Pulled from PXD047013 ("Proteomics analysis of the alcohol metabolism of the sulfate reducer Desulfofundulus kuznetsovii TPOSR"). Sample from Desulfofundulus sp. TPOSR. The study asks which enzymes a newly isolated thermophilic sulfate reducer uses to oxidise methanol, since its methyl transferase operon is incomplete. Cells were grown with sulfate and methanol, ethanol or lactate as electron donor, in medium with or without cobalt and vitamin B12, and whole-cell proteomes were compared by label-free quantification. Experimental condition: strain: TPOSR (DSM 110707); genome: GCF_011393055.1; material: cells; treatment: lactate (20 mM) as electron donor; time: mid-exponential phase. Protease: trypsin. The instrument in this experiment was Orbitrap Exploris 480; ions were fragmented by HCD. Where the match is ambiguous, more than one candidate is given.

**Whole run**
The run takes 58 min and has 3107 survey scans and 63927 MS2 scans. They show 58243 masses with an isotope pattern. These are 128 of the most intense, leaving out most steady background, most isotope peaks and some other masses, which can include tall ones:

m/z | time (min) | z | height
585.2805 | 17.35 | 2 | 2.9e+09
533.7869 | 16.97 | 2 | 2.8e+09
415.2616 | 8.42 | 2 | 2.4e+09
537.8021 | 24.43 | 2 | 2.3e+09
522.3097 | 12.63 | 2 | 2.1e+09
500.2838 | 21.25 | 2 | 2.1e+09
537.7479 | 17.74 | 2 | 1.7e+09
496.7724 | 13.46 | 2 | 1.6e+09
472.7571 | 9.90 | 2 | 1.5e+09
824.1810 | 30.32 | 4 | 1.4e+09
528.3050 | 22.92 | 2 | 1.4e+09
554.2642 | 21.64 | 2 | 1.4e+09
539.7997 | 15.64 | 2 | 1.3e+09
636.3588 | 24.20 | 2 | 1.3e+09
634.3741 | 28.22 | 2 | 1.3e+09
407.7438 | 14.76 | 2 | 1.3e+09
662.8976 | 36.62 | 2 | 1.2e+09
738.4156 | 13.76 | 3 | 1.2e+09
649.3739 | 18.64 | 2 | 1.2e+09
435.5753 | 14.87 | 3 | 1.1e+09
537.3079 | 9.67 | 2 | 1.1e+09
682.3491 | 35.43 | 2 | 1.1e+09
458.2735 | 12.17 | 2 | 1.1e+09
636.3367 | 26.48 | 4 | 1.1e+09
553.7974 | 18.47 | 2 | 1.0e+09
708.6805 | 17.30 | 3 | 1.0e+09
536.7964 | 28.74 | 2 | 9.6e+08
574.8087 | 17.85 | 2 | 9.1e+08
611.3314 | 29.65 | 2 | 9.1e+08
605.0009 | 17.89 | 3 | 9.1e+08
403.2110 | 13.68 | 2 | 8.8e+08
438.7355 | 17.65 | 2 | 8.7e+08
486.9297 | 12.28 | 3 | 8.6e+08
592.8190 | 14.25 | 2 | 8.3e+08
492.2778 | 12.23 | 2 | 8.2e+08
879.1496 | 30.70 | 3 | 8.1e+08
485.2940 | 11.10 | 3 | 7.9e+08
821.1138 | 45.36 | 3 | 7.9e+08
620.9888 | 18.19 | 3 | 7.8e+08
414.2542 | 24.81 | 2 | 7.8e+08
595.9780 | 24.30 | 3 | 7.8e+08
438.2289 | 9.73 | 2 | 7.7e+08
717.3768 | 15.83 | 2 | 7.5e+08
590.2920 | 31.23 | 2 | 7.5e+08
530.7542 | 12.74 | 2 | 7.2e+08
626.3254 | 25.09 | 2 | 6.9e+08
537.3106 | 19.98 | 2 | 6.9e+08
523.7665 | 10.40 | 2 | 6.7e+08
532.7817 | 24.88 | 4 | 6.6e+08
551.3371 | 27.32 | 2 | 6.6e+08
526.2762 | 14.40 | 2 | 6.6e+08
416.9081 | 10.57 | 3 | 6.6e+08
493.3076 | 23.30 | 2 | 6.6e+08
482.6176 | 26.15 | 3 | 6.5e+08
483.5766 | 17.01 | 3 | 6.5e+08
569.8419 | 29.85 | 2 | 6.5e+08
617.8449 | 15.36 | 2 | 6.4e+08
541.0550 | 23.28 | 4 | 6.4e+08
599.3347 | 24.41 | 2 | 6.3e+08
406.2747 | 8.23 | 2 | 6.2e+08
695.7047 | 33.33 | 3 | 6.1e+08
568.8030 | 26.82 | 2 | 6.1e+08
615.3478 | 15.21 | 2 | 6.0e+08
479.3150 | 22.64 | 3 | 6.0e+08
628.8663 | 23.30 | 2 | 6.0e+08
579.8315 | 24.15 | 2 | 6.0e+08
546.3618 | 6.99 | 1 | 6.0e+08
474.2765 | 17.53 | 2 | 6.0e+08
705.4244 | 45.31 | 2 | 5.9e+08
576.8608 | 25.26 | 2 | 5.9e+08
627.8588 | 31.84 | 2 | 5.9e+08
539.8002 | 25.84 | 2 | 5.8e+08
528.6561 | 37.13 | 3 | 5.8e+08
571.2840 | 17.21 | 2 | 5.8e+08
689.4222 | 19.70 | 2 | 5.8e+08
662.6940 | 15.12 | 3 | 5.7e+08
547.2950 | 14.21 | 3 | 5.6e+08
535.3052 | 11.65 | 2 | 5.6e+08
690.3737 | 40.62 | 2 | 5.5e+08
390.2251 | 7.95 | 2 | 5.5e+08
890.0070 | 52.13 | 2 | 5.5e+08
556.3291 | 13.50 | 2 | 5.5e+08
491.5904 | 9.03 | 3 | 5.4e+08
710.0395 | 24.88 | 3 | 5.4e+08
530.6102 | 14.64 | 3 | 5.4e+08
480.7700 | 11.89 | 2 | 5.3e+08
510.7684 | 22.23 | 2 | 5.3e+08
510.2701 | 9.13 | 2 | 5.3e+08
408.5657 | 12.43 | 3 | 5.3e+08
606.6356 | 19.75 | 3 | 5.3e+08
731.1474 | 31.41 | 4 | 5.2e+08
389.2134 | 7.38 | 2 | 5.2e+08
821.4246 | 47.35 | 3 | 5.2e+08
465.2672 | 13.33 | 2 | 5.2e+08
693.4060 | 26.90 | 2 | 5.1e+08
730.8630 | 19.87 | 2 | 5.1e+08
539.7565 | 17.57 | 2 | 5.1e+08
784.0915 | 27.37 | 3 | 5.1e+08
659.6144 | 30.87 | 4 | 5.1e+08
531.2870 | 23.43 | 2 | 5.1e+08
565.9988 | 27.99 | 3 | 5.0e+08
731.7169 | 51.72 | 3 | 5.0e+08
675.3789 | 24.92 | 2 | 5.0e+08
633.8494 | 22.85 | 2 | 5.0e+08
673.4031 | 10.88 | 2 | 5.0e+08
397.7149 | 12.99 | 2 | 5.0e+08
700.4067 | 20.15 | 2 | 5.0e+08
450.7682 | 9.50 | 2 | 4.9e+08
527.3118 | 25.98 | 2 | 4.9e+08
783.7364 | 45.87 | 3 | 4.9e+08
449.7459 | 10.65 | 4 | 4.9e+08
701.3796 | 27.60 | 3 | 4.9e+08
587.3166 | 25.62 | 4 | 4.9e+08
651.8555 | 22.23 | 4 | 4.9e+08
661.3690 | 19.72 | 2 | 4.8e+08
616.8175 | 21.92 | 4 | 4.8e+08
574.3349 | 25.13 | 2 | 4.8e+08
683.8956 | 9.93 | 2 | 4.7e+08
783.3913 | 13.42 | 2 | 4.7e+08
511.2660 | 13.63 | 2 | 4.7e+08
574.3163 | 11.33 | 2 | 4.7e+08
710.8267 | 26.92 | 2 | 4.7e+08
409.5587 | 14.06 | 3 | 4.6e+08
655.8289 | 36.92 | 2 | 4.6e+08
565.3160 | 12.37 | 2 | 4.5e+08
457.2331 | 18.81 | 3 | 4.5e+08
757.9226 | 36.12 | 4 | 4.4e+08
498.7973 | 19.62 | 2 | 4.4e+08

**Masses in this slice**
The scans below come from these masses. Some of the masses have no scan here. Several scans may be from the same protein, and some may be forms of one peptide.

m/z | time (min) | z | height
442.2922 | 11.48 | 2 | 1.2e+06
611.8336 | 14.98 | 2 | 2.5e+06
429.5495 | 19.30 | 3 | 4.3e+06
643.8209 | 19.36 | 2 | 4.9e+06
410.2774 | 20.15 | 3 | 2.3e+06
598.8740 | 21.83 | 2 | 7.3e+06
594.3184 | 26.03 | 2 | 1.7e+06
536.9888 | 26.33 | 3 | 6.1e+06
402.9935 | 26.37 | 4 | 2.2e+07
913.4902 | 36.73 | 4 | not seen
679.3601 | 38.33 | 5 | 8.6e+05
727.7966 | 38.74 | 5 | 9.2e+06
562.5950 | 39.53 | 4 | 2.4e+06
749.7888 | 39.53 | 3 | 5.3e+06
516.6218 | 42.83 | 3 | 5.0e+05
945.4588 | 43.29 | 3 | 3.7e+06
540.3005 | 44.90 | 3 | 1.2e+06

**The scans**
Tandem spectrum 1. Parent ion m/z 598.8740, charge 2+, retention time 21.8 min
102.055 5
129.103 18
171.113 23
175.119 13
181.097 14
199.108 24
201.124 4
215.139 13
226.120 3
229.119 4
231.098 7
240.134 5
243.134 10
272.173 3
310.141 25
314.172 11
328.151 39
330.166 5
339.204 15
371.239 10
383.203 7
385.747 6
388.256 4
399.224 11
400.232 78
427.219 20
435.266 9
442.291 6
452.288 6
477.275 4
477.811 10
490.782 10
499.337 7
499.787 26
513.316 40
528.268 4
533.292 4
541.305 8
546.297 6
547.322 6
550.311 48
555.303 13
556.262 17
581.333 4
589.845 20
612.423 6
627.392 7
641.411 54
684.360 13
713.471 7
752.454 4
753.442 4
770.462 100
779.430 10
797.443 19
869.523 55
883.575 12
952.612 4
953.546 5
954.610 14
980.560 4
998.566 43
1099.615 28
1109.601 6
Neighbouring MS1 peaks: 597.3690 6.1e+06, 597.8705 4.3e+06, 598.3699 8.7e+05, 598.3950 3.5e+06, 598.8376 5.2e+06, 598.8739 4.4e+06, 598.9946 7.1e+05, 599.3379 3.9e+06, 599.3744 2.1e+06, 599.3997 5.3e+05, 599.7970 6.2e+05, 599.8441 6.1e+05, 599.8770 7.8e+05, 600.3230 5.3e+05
Identified fragments: 175.119 y1; 371.239 y3; 499.337 y4; 612.423 y5; 713.471 y6; 385.747 y7 2+; 883.575 y8; 442.291 y8 2+; 954.610 y9; 477.811 y9 2+; 243.134 b2; 314.172 b3; 102.055 a1; 215.139 a2
Suggested sequence: ELALGTIKPVR [strong, 90%]
Protein: DNA-binding transcriptional regulator, LysR family (SAMN02745219_01473, A0A1M6FHP0, Desulfofundulus thermosubterraneus)

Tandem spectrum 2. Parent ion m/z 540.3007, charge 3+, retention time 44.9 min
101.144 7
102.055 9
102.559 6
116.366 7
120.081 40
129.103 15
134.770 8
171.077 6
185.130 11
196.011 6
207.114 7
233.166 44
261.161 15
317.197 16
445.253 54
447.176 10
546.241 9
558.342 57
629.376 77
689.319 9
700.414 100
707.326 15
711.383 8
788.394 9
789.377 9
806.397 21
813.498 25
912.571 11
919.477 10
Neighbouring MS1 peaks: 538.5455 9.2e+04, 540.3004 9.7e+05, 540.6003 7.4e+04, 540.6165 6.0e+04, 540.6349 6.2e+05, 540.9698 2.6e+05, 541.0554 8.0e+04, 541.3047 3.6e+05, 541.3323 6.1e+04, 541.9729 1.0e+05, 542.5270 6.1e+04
Identified fragments: 317.197 y3; 445.253 y4; 558.342 y5; 629.376 y6; 700.414 y7; 813.498 y8; 912.571 y9; 261.161 b2; 707.326 b6; 806.397 b7; 919.477 b8; 689.319 b6-H2O; 788.394 b7-H2O; 233.166 a2; 185.130 IA internal; 447.176 TSEE internal; 102.055 imm(E); 120.081 imm(F)
Suggested sequence: FITSEEVIAALQARA [very strong, 99%]
Protein: DNA-binding transcriptional regulator, LysR family (SAMN02745219_01473, A0A1M6FHP0, Desulfofundulus thermosubterraneus)

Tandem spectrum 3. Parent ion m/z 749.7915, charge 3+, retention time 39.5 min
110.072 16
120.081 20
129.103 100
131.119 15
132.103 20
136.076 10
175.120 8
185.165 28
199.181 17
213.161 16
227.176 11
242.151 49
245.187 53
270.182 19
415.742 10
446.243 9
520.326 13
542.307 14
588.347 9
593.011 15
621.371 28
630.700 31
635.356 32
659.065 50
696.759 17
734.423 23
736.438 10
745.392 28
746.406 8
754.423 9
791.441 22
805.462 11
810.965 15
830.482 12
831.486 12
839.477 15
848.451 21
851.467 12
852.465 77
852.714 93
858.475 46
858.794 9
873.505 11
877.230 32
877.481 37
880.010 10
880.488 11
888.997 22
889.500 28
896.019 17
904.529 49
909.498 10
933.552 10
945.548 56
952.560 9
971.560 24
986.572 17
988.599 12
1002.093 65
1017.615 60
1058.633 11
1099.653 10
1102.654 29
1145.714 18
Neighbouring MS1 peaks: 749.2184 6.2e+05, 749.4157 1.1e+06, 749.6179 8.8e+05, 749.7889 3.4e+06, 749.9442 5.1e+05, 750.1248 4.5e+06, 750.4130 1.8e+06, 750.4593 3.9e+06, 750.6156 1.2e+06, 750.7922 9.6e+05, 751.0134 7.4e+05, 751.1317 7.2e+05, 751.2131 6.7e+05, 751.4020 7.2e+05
Identified fragments: 132.103 y1; 245.187 y2; 1102.654 y10; 213.161 b2; 270.182 b3; 520.326 b5; 635.356 b6; 734.423 b7; 791.441 b8; 904.529 b9; 1017.615 b10; 1145.714 b11; 831.486 b16 2+; 945.548 b18 2+; 1002.093 b19 2+; 1058.633 b20 2+; 227.176 y2-H2O; 880.010 b17-H2O 2+; 880.488 b17-NH3 2+; 185.165 a2; 446.243 KPGY internal; 110.072 imm(H); 136.076 imm(Y)
Suggested sequence: VLGLHDVGLLKPGYKADIILI [very strong, 99%]
Protein: 5-methylthioadenosine/S-adenosylhomocysteine deaminase (mtaD, A0A1M6EJ89, Desulfofundulus thermosubterraneus)

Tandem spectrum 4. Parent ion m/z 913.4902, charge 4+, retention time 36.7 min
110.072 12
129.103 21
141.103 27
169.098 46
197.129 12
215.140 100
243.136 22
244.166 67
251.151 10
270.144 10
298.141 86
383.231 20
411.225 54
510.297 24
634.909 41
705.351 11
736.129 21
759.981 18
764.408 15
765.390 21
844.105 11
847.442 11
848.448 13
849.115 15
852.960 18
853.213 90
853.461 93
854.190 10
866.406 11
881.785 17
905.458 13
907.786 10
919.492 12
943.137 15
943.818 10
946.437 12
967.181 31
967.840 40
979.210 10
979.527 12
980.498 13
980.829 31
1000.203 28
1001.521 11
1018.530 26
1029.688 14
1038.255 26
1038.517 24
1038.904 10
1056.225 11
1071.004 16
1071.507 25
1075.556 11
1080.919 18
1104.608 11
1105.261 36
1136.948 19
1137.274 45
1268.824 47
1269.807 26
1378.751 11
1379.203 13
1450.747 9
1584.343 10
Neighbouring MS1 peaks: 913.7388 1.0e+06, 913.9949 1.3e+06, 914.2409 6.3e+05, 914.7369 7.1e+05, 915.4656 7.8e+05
Identified fragments: 244.166 y2; 1029.688 y9; 1268.824 y12; 634.909 y12 2+; 759.981 y14 2+; 967.181 y25 3+; 1000.203 y26 3+; 1080.919 y28 3+; 1104.608 y29 3+; 1136.948 y30 3+; 852.960 y30 4+; 243.136 b2; 411.225 b4; 129.103 y1-H2O; 215.140 a2; 383.231 a4; 298.141 PAE internal; 510.297 PAEIV internal; 110.072 imm(H); 1137.274 y30 3+ 13C
Suggested sequence: EIPAEIVYEDEHVM[Oxidation]AFKDIHPAAPVHLLLIPK [strong, 90%]
Protein: Histidine triad (HIT) family protein (SAMN02745219_00078, A0A1M6AAM8, Desulfofundulus thermosubterraneus)

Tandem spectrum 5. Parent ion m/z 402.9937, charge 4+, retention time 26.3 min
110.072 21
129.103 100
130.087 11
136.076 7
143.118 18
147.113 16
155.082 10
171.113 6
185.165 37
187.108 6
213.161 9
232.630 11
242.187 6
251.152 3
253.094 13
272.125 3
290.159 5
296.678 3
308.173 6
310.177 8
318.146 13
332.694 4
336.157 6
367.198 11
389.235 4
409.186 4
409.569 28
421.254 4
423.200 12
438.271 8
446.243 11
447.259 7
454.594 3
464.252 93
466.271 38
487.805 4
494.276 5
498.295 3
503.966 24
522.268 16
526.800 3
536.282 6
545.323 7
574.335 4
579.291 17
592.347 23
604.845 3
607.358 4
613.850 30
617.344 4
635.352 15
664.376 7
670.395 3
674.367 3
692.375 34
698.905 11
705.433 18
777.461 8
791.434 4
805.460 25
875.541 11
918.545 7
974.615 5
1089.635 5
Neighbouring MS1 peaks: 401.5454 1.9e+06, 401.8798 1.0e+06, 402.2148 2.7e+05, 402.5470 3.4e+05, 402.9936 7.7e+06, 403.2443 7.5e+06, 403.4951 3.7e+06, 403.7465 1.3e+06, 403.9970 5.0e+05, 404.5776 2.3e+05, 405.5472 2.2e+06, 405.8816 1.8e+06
Against scan 3, the neutral mass is about 638.41 Da lighter. Shared peaks include scan 3's b2 and b6. Shifted by that mass: that scan's y10 to 464.252 (y4 here).
Identified fragments: 147.113 y1; 310.177 y2; 367.198 y3; 464.252 y4; 232.630 y4 2+; 592.347 y5; 296.678 y5 2+; 705.433 y6; 875.541 y8; 438.271 y8 2+; 974.615 y9; 487.805 y9 2+; 1089.635 y10; 545.323 y10 2+; 613.850 y11 2+; 409.569 y11 3+; 670.395 y12 2+; 447.259 y12 3+; 698.905 y13 2+; 466.271 y13 3+; 503.966 y14 3+; 213.161 b2; 635.352 b6; 129.103 y1-H2O; 130.087 y1-NH3; 446.243 y4-H2O; 604.845 y11-H2O 2+; 617.344 b6-H2O; 185.165 a2; 242.187 a3; 607.358 a6; 143.118 LG-CO internal; 155.082 PG internal; 171.113 LG internal; 251.152 LH internal; 253.094 HD internal; 272.125 DVG internal; 308.173 GLH internal; 318.146 PGY internal; 409.186 HDVG internal; 423.200 GLHD internal; 110.072 imm(H); 136.076 imm(Y)
Suggested sequence: VLGLHDVGLLKPGYK [very strong, 99%]
Protein: 5-methylthioadenosine/S-adenosylhomocysteine deaminase (mtaD, A0A1M6EJ89, Desulfofundulus thermosubterraneus)

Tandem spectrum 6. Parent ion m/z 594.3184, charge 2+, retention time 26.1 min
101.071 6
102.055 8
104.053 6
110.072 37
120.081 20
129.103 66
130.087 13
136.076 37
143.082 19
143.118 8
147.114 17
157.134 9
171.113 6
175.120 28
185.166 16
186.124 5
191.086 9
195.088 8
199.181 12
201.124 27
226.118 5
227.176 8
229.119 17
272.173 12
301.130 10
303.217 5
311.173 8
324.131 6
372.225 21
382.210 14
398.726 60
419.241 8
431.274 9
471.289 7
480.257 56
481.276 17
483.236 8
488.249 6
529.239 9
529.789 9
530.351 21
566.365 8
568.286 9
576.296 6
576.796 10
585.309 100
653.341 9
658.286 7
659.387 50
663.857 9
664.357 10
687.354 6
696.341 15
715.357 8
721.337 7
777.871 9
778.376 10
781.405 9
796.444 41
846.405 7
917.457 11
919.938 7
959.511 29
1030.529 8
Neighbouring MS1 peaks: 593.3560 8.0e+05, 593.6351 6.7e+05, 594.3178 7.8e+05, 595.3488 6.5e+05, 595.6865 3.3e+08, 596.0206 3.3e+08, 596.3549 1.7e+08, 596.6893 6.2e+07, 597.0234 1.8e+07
Identified fragments: 175.120 y1; 303.217 y2; 431.274 y3; 530.351 y4; 659.387 y5; 796.444 y6; 398.726 y6 2+; 959.511 y7; 480.257 y7 2+; 529.789 y8 2+; 229.119 b2; 529.239 b4; 658.286 b5; 102.055 a1; 201.124 a2; 585.309 parent-H2O 2+; 301.130 YH internal; 101.071 imm(Q); 110.072 imm(H); 136.076 imm(Y)
Suggested sequence: EVYHEVQKR [strong, 90%]
Protein: 5-methylthioadenosine/S-adenosylhomocysteine deaminase (mtaD, A0A1M6EJ89, Desulfofundulus thermosubterraneus)

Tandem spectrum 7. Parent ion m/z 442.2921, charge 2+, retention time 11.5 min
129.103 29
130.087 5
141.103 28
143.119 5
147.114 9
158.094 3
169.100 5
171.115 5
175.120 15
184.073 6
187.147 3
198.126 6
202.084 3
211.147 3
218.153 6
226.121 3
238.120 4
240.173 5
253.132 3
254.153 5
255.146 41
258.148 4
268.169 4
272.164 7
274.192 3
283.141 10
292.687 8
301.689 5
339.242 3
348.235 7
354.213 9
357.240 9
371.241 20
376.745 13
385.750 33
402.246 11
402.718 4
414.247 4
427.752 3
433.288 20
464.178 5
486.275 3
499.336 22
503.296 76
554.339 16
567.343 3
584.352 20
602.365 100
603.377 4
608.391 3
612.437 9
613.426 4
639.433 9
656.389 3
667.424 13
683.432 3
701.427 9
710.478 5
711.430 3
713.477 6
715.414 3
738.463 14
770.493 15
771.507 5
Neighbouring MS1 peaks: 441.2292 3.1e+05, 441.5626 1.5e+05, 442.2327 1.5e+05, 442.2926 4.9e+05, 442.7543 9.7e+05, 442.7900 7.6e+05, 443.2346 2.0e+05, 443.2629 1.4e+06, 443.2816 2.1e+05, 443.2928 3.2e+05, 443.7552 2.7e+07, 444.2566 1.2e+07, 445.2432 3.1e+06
Compared with scan 1, this peptide measures about 313.16 Da lighter. Shared peaks include that scan's y1, y3, y4, y6 and y7 2+.
Identified fragments: 175.120 y1; 274.192 y2; 371.241 y3; 499.336 y4; 713.477 y6; 357.240 y6 2+; 770.493 y7; 385.750 y7 2+; 171.115 b2; 272.164 b3; 158.094 y1-NH3; 354.213 y3-NH3; 348.235 y6-H2O 2+; 376.745 y7-H2O 2+; 254.153 b3-H2O; 143.119 a2; 433.288 parent-H2O 2+; 339.242 IKP internal
Suggested sequence: LGTIKPVR [very strong, 99%]
Protein: DNA-binding transcriptional regulator, LysR family (SAMN02745219_01473, A0A1M6FHP0, Desulfofundulus thermosubterraneus)

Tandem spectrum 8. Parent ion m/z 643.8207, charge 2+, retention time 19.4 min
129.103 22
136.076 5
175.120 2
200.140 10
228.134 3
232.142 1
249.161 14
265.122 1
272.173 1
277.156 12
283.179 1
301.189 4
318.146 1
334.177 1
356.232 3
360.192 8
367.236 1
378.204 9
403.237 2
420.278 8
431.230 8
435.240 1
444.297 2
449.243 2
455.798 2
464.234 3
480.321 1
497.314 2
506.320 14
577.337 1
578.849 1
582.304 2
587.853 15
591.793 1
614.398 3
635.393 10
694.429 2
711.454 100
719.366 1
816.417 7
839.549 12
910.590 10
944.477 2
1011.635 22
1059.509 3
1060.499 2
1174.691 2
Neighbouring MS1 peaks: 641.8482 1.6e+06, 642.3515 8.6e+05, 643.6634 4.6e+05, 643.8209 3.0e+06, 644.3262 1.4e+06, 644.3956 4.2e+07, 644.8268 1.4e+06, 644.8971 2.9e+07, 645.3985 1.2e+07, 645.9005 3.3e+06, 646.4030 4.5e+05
Identified fragments: 175.120 y1; 272.173 y2; 435.240 y3; 582.304 y4; 719.366 y5; 816.417 y6; 944.477 y7; 1059.509 y8; 228.134 b2; 464.234 y7-NH3 2+; 200.140 a2; 136.076 imm(Y)
Suggested sequence: NLDQPHFYPR [strong, 90%]
Protein: 5-methylthioadenosine/S-adenosylhomocysteine deaminase (mtaD, A0A1M6EJ89, Desulfofundulus thermosubterraneus)

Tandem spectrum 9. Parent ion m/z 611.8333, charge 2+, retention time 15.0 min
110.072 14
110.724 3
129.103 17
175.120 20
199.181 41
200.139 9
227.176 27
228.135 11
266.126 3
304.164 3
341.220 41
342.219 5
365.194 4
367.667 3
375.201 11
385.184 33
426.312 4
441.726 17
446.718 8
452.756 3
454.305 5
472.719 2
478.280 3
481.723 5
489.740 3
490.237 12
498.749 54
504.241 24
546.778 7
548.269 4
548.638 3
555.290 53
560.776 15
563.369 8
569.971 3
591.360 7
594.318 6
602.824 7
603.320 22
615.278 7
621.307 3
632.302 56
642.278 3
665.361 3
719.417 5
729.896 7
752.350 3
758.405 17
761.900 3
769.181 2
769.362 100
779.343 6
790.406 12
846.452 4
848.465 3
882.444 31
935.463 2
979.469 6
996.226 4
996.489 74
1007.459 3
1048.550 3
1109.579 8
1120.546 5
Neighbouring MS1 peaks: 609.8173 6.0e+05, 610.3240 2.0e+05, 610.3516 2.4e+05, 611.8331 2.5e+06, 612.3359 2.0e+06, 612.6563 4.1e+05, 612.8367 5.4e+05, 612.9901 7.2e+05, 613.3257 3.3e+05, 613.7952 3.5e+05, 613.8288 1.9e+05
Identified fragments: 175.120 y1; 304.164 y2; 375.201 y3; 504.241 y4; 632.302 y5; 769.362 y6; 385.184 y6 2+; 882.444 y7; 441.726 y7 2+; 996.489 y8; 498.749 y8 2+; 1109.579 y9; 555.290 y9 2+; 227.176 b2; 341.220 b3; 454.305 b4; 591.360 b5; 719.417 b6; 848.465 b7; 1048.550 b9; 615.278 y5-NH3; 979.469 y8-NH3; 489.740 y8-H2O 2+; 490.237 y8-NH3 2+; 546.778 y9-NH3 2+; 199.181 a2; 426.312 a4; 563.369 a5; 602.824 parent-H2O 2+; 603.320 parent-NH3 2+; 200.139 LN-CO internal; 228.135 LN internal; 266.126 HQ internal; 365.194 NLH internal; 478.280 LNLH internal; 110.072 imm(H)
Suggested sequence: ILNLHQEAER [very strong, 99%]
Protein: DNA-binding transcriptional regulator, LysR family (SAMN02745219_01473, A0A1M6FHP0, Desulfofundulus thermosubterraneus)

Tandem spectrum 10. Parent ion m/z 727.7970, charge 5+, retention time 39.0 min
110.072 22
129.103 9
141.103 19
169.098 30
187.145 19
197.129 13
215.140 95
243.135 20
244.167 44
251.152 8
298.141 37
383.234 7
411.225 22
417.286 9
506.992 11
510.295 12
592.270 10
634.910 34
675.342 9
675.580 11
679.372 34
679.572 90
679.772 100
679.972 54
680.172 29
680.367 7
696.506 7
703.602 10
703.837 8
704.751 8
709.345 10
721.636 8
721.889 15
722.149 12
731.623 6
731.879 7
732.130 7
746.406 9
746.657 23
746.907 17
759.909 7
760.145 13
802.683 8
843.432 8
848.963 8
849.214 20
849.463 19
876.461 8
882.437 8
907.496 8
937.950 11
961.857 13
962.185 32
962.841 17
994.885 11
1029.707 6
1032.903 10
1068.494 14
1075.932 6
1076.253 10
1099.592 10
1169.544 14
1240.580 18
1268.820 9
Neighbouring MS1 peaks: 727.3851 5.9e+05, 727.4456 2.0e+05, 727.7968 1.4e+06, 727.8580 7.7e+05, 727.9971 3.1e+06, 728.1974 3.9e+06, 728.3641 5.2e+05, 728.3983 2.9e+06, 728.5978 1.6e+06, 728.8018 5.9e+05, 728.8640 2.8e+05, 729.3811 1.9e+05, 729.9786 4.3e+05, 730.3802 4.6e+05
Relative to scan 4, this peptide measures about 15.98 Da lighter. Shared peaks include scan 4's b2, b4, y2, y12 and y12 2+. Moved by the same mass, divided by the ion's charge: scan 4's y25 3+ to 961.857, y26 3+ to 994.885.
Identified fragments: 244.167 y2; 696.506 y6; 417.286 y7 2+; 1268.820 y12; 634.910 y12 2+; 506.992 y14 3+; 907.496 y24 3+; 961.857 y25 3+; 994.885 y26 3+; 679.372 y30 5+; 243.135 b2; 411.225 b4; 129.103 y1-H2O; 215.140 a2; 383.234 a4; 298.141 PAE internal; 510.295 PAEIV internal; 110.072 imm(H); 679.572 y30 5+ 13C; 679.772 y30 5+ 13C2; 679.972 y30 5+ 13C3; 962.185 y25 3+ 13C
Suggested sequence: EIPAEIVYEDEHVMAFKDIHPAAPVHLLLIPK [strong, 90%]
Protein: Histidine triad (HIT) family protein (SAMN02745219_00078, A0A1M6AAM8, Desulfofundulus thermosubterraneus)
Probably mixed in: TLATGETWFWSR, charge 2, m/z 727.86; its peaks: 882.437 y6; 1068.494 y8; 1169.544 y9; 1240.580 y10

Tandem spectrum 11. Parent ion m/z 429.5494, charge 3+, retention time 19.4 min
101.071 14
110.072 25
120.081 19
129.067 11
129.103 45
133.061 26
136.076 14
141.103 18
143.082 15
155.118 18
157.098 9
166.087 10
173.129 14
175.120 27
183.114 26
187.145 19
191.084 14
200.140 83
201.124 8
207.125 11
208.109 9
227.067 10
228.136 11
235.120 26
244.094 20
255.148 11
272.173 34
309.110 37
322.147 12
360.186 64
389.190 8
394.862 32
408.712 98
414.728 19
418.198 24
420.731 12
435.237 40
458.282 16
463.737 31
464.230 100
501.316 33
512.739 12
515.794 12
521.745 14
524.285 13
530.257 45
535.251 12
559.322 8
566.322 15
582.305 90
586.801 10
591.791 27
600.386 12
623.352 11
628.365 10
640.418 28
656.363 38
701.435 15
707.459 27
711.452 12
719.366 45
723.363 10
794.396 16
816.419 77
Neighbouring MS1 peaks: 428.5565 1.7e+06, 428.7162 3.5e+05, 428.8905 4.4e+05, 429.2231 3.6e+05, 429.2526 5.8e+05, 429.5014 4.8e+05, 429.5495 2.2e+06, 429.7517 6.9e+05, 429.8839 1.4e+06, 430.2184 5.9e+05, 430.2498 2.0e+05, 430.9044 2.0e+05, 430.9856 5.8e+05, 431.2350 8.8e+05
Same neutral mass as scan 8, at another charge and at about the same time. Recurring here: scan 8's b2, y1, y2, y3, y4, y5 and y6.
Identified fragments: 175.120 y1; 272.173 y2; 435.237 y3; 582.305 y4; 719.366 y5; 360.186 y5 2+; 816.419 y6; 408.712 y6 2+; 530.257 y8 2+; 586.801 y9 2+; 228.136 b2; 255.148 y2-NH3; 464.230 y7-NH3 2+; 521.745 y8-NH3 2+; 200.140 a2; 207.125 PH-CO internal; 235.120 PH internal; 244.094 DQ internal; 101.071 imm(Q); 110.072 imm(H); 120.081 imm(F); 136.076 imm(Y)
Suggested sequence: NLDQPHFYPR [very strong, 99%]
Protein: 5-methylthioadenosine/S-adenosylhomocysteine deaminase (mtaD, A0A1M6EJ89, Desulfofundulus thermosubterraneus)

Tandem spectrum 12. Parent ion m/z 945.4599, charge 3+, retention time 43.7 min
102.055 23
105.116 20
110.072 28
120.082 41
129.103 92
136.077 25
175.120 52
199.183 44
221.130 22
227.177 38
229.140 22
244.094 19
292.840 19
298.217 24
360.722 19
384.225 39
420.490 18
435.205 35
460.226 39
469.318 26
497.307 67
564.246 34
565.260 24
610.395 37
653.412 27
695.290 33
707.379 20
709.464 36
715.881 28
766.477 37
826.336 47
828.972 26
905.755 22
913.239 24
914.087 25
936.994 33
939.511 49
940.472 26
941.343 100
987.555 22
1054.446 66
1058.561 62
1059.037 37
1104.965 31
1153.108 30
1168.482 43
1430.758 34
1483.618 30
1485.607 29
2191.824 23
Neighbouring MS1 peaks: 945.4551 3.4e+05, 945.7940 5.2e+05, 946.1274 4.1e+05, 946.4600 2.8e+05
Identified fragments: 175.120 y1; 435.205 y3; 564.246 y4; 695.290 y5; 826.336 y6; 941.343 y7; 1054.446 y8; 1168.482 y9; 1483.618 y12; 227.177 b2; 298.217 b3; 497.307 b6; 610.395 b7; 709.464 b8; 766.477 b9; 199.183 a2; 469.318 a6; 244.094 DGA internal; 102.055 imm(E)
Suggested sequence: LLAAGALVGLGTDGAASNNNLDMMEEMR [very strong, 99%]
Protein: 5-methylthioadenosine/S-adenosylhomocysteine deaminase (mtaD, A0A1M6EJ89, Desulfofundulus thermosubterraneus)

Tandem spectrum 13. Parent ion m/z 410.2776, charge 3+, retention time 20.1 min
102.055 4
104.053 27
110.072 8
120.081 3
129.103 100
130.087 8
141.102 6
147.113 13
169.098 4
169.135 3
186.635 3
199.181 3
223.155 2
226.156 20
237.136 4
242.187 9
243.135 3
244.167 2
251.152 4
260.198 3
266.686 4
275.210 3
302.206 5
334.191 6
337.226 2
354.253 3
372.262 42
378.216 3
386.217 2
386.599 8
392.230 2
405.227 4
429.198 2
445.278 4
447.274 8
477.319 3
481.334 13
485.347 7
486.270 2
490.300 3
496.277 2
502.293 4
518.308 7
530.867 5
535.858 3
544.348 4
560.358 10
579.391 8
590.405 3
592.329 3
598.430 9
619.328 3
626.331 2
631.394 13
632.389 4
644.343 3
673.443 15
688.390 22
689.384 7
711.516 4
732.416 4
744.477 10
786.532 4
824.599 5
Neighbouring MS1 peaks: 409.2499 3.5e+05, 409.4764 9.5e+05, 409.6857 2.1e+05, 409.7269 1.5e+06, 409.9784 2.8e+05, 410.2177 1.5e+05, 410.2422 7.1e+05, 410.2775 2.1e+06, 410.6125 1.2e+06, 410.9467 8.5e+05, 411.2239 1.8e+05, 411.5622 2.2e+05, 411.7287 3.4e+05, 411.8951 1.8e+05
Identified fragments: 147.113 y1; 275.210 y2; 372.262 y3; 186.635 y3 2+; 485.347 y4; 598.430 y5; 711.516 y6; 824.599 y7; 481.334 y8 2+; 530.867 y9 2+; 579.391 y10 2+; 386.599 y10 3+; 169.098 b2; 405.227 b4; 518.308 b5; 631.394 b6; 744.477 b7; 129.103 y1-H2O; 130.087 y1-NH3; 354.253 y3-H2O; 141.102 a2; 334.191 PVH internal; 447.274 PVHL internal; 477.319 HLLL internal; 560.358 PVHLL internal; 673.443 PVHLLL internal; 110.072 imm(H)
Suggested sequence: APVHLLLIPKK [very strong, 99%]
Protein: Histidine triad (HIT) family protein (SAMN02745219_00078, A0A1M6AAM8, Desulfofundulus thermosubterraneus)

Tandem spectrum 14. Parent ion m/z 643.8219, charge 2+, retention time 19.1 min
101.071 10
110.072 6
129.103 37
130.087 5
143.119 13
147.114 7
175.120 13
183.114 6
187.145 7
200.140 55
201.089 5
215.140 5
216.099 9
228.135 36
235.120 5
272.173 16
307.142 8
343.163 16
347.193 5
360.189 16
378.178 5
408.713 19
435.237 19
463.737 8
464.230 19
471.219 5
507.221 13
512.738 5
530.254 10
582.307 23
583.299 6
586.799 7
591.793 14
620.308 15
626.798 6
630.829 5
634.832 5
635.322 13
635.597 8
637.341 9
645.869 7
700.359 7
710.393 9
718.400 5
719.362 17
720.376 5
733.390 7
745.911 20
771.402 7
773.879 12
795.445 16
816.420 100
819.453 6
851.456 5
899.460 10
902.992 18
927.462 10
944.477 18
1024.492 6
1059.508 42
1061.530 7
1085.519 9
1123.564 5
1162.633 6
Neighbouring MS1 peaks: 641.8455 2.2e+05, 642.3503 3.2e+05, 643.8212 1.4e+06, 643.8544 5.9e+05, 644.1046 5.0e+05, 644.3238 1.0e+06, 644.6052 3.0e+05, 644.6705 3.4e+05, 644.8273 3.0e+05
Same precursor as scan 8 and at about the same time. The peaks in common include that scan's y1, y2, y3, y4, y5, y6, y7 and y8.
Identified fragments: 175.120 y1; 272.173 y2; 435.237 y3; 582.307 y4; 719.362 y5; 360.189 y5 2+; 816.420 y6; 408.713 y6 2+; 944.477 y7; 1059.508 y8; 530.254 y8 2+; 586.799 y9 2+; 228.135 b2; 343.163 b3; 471.219 b4; 464.230 y7-NH3 2+; 200.140 a2; 235.120 PH internal; 101.071 imm(Q); 110.072 imm(H)
Suggested sequence: NLDQPHFYPR [very strong, 99%]
Protein: 5-methylthioadenosine/S-adenosylhomocysteine deaminase (mtaD, A0A1M6EJ89, Desulfofundulus thermosubterraneus)

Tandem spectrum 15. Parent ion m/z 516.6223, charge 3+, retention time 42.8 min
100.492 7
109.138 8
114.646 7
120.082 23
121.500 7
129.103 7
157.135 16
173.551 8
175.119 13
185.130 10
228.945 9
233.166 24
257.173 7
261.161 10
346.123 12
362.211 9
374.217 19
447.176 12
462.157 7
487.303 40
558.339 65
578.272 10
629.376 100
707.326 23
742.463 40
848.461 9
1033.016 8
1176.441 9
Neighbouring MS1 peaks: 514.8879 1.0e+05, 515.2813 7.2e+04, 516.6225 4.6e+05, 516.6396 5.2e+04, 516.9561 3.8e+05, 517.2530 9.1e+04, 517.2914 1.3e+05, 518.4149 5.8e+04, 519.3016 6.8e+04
Against scan 2, the neutral mass is about 71.04 Da lighter. The peaks in common include scan 2's b2 and b6. Shifted by that mass: that scan's y4 to 374.217 (y3 here), y5 to 487.303 (y4 here), y6 to 558.339 (y5 here), y7 to 629.376 (y6 here), y8 to 742.463 (y7 here).
Identified fragments: 175.119 y1; 374.217 y3; 487.303 y4; 558.339 y5; 629.376 y6; 742.463 y7; 261.161 b2; 362.211 b3; 707.326 b6; 233.166 a2; 157.135 IA-CO internal; 185.130 IA internal; 447.176 TSEE internal; 120.082 imm(F)
Suggested sequence: FITSEEVIAALQAR [very strong, 99%]
Protein: DNA-binding transcriptional regulator, LysR family (SAMN02745219_01473, A0A1M6FHP0, Desulfofundulus thermosubterraneus)

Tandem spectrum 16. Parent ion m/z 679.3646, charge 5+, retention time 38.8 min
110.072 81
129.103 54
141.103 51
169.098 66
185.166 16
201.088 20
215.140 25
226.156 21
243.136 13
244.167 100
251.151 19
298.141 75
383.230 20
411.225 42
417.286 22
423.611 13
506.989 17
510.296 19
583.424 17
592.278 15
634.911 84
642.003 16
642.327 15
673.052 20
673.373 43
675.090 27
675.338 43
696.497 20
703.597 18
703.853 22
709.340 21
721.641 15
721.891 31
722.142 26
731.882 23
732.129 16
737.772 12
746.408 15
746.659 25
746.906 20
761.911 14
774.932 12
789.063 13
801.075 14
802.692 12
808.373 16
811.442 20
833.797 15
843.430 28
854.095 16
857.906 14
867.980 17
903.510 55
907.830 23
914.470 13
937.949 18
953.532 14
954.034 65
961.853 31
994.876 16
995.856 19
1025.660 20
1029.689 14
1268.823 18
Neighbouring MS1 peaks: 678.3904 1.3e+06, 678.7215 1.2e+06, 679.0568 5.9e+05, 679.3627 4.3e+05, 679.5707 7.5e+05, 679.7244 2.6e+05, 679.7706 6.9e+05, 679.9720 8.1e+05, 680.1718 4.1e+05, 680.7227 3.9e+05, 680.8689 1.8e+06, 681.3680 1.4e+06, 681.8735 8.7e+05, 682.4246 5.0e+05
Relative to scan 10, this peptide measures about 242.16 Da lighter. Recurring here: scan 10's y2, y6, y7 2+, y12, y12 2+, y14 3+, y25 3+ and y26 3+.
Identified fragments: 244.167 y2; 583.424 y5; 696.497 y6; 417.286 y7 2+; 1029.689 y9; 1268.823 y12; 634.911 y12 2+; 423.611 y12 3+; 506.989 y14 3+; 961.853 y25 3+; 994.876 y26 3+; 169.098 b2; 298.141 b3; 411.225 b4; 510.296 b5; 592.278 b10 2+; 937.949 b16 2+; 854.095 b23 3+; 129.103 y1-H2O; 226.156 y2-H2O; 141.103 a2; 383.230 a4; 201.088 AE internal; 215.140 EI-CO internal; 243.136 EI internal; 251.151 IH internal; 110.072 imm(H)
Suggested sequence: PAEIVYEDEHVMAFKDIHPAAPVHLLLIPK [strong, 90%]
Protein: Histidine triad (HIT) family protein (SAMN02745219_00078, A0A1M6AAM8, Desulfofundulus thermosubterraneus)

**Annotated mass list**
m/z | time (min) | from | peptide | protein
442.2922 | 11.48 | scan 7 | LGTIKPVR | DNA-binding transcriptional regulator, LysR family (A0A1M6FHP0)
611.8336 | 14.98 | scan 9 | ILNLHQEAER | DNA-binding transcriptional regulator, LysR family (A0A1M6FHP0)
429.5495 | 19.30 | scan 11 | NLDQPHFYPR | mtaD
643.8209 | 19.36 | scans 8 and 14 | NLDQPHFYPR | mtaD
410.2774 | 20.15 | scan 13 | APVHLLLIPKK | Histidine triad (HIT) family protein (A0A1M6AAM8)
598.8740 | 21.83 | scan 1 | ELALGTIKPVR | DNA-binding transcriptional regulator, LysR family (A0A1M6FHP0)
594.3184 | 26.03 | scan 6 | EVYHEVQKR | mtaD
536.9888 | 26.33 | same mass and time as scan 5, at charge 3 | VLGLHDVGLLKPGYK | mtaD
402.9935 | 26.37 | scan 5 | VLGLHDVGLLKPGYK | mtaD
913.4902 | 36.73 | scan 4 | EIPAEIVYEDEHVM[Oxidation]AFKDIHPAAPVHLLLIPK | Histidine triad (HIT) family protein (A0A1M6AAM8)
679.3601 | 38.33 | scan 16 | PAEIVYEDEHVMAFKDIHPAAPVHLLLIPK | Histidine triad (HIT) family protein (A0A1M6AAM8)
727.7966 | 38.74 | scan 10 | EIPAEIVYEDEHVMAFKDIHPAAPVHLLLIPK | Histidine triad (HIT) family protein (A0A1M6AAM8)
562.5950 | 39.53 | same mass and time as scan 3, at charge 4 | VLGLHDVGLLKPGYKADIILI | mtaD
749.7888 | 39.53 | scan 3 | VLGLHDVGLLKPGYKADIILI | mtaD
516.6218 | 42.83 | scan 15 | FITSEEVIAALQAR | DNA-binding transcriptional regulator, LysR family (A0A1M6FHP0)
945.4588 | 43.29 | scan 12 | LLAAGALVGLGTDGAASNNNLDMMEEMR | mtaD
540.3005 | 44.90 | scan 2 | FITSEEVIAALQARA | DNA-binding transcriptional regulator, LysR family (A0A1M6FHP0)

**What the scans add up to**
- Scans 1, 2, 7, 9 and 15: 5 peptides of DNA-binding transcriptional regulator, LysR family (SAMN02745219_01473, A0A1M6FHP0, Desulfofundulus thermosubterraneus). These scans cover residues 71-80, 248-258 and 288-302 of its 302 residues.
- Scans 3, 5, 6, 8, 11, 12 and 14: 5 peptides of 5-methylthioadenosine/S-adenosylhomocysteine deaminase (mtaD, A0A1M6EJ89, Desulfofundulus thermosubterraneus). These scans cover residues 288-315, 347-377 and 416-424 of its 433 residues.
- Scans 4, 10, 13 and 16: 3 peptides of Histidine triad (HIT) family protein (SAMN02745219_00078, A0A1M6AAM8, Desulfofundulus thermosubterraneus). These scans cover residues 14-46 of its 115 residues.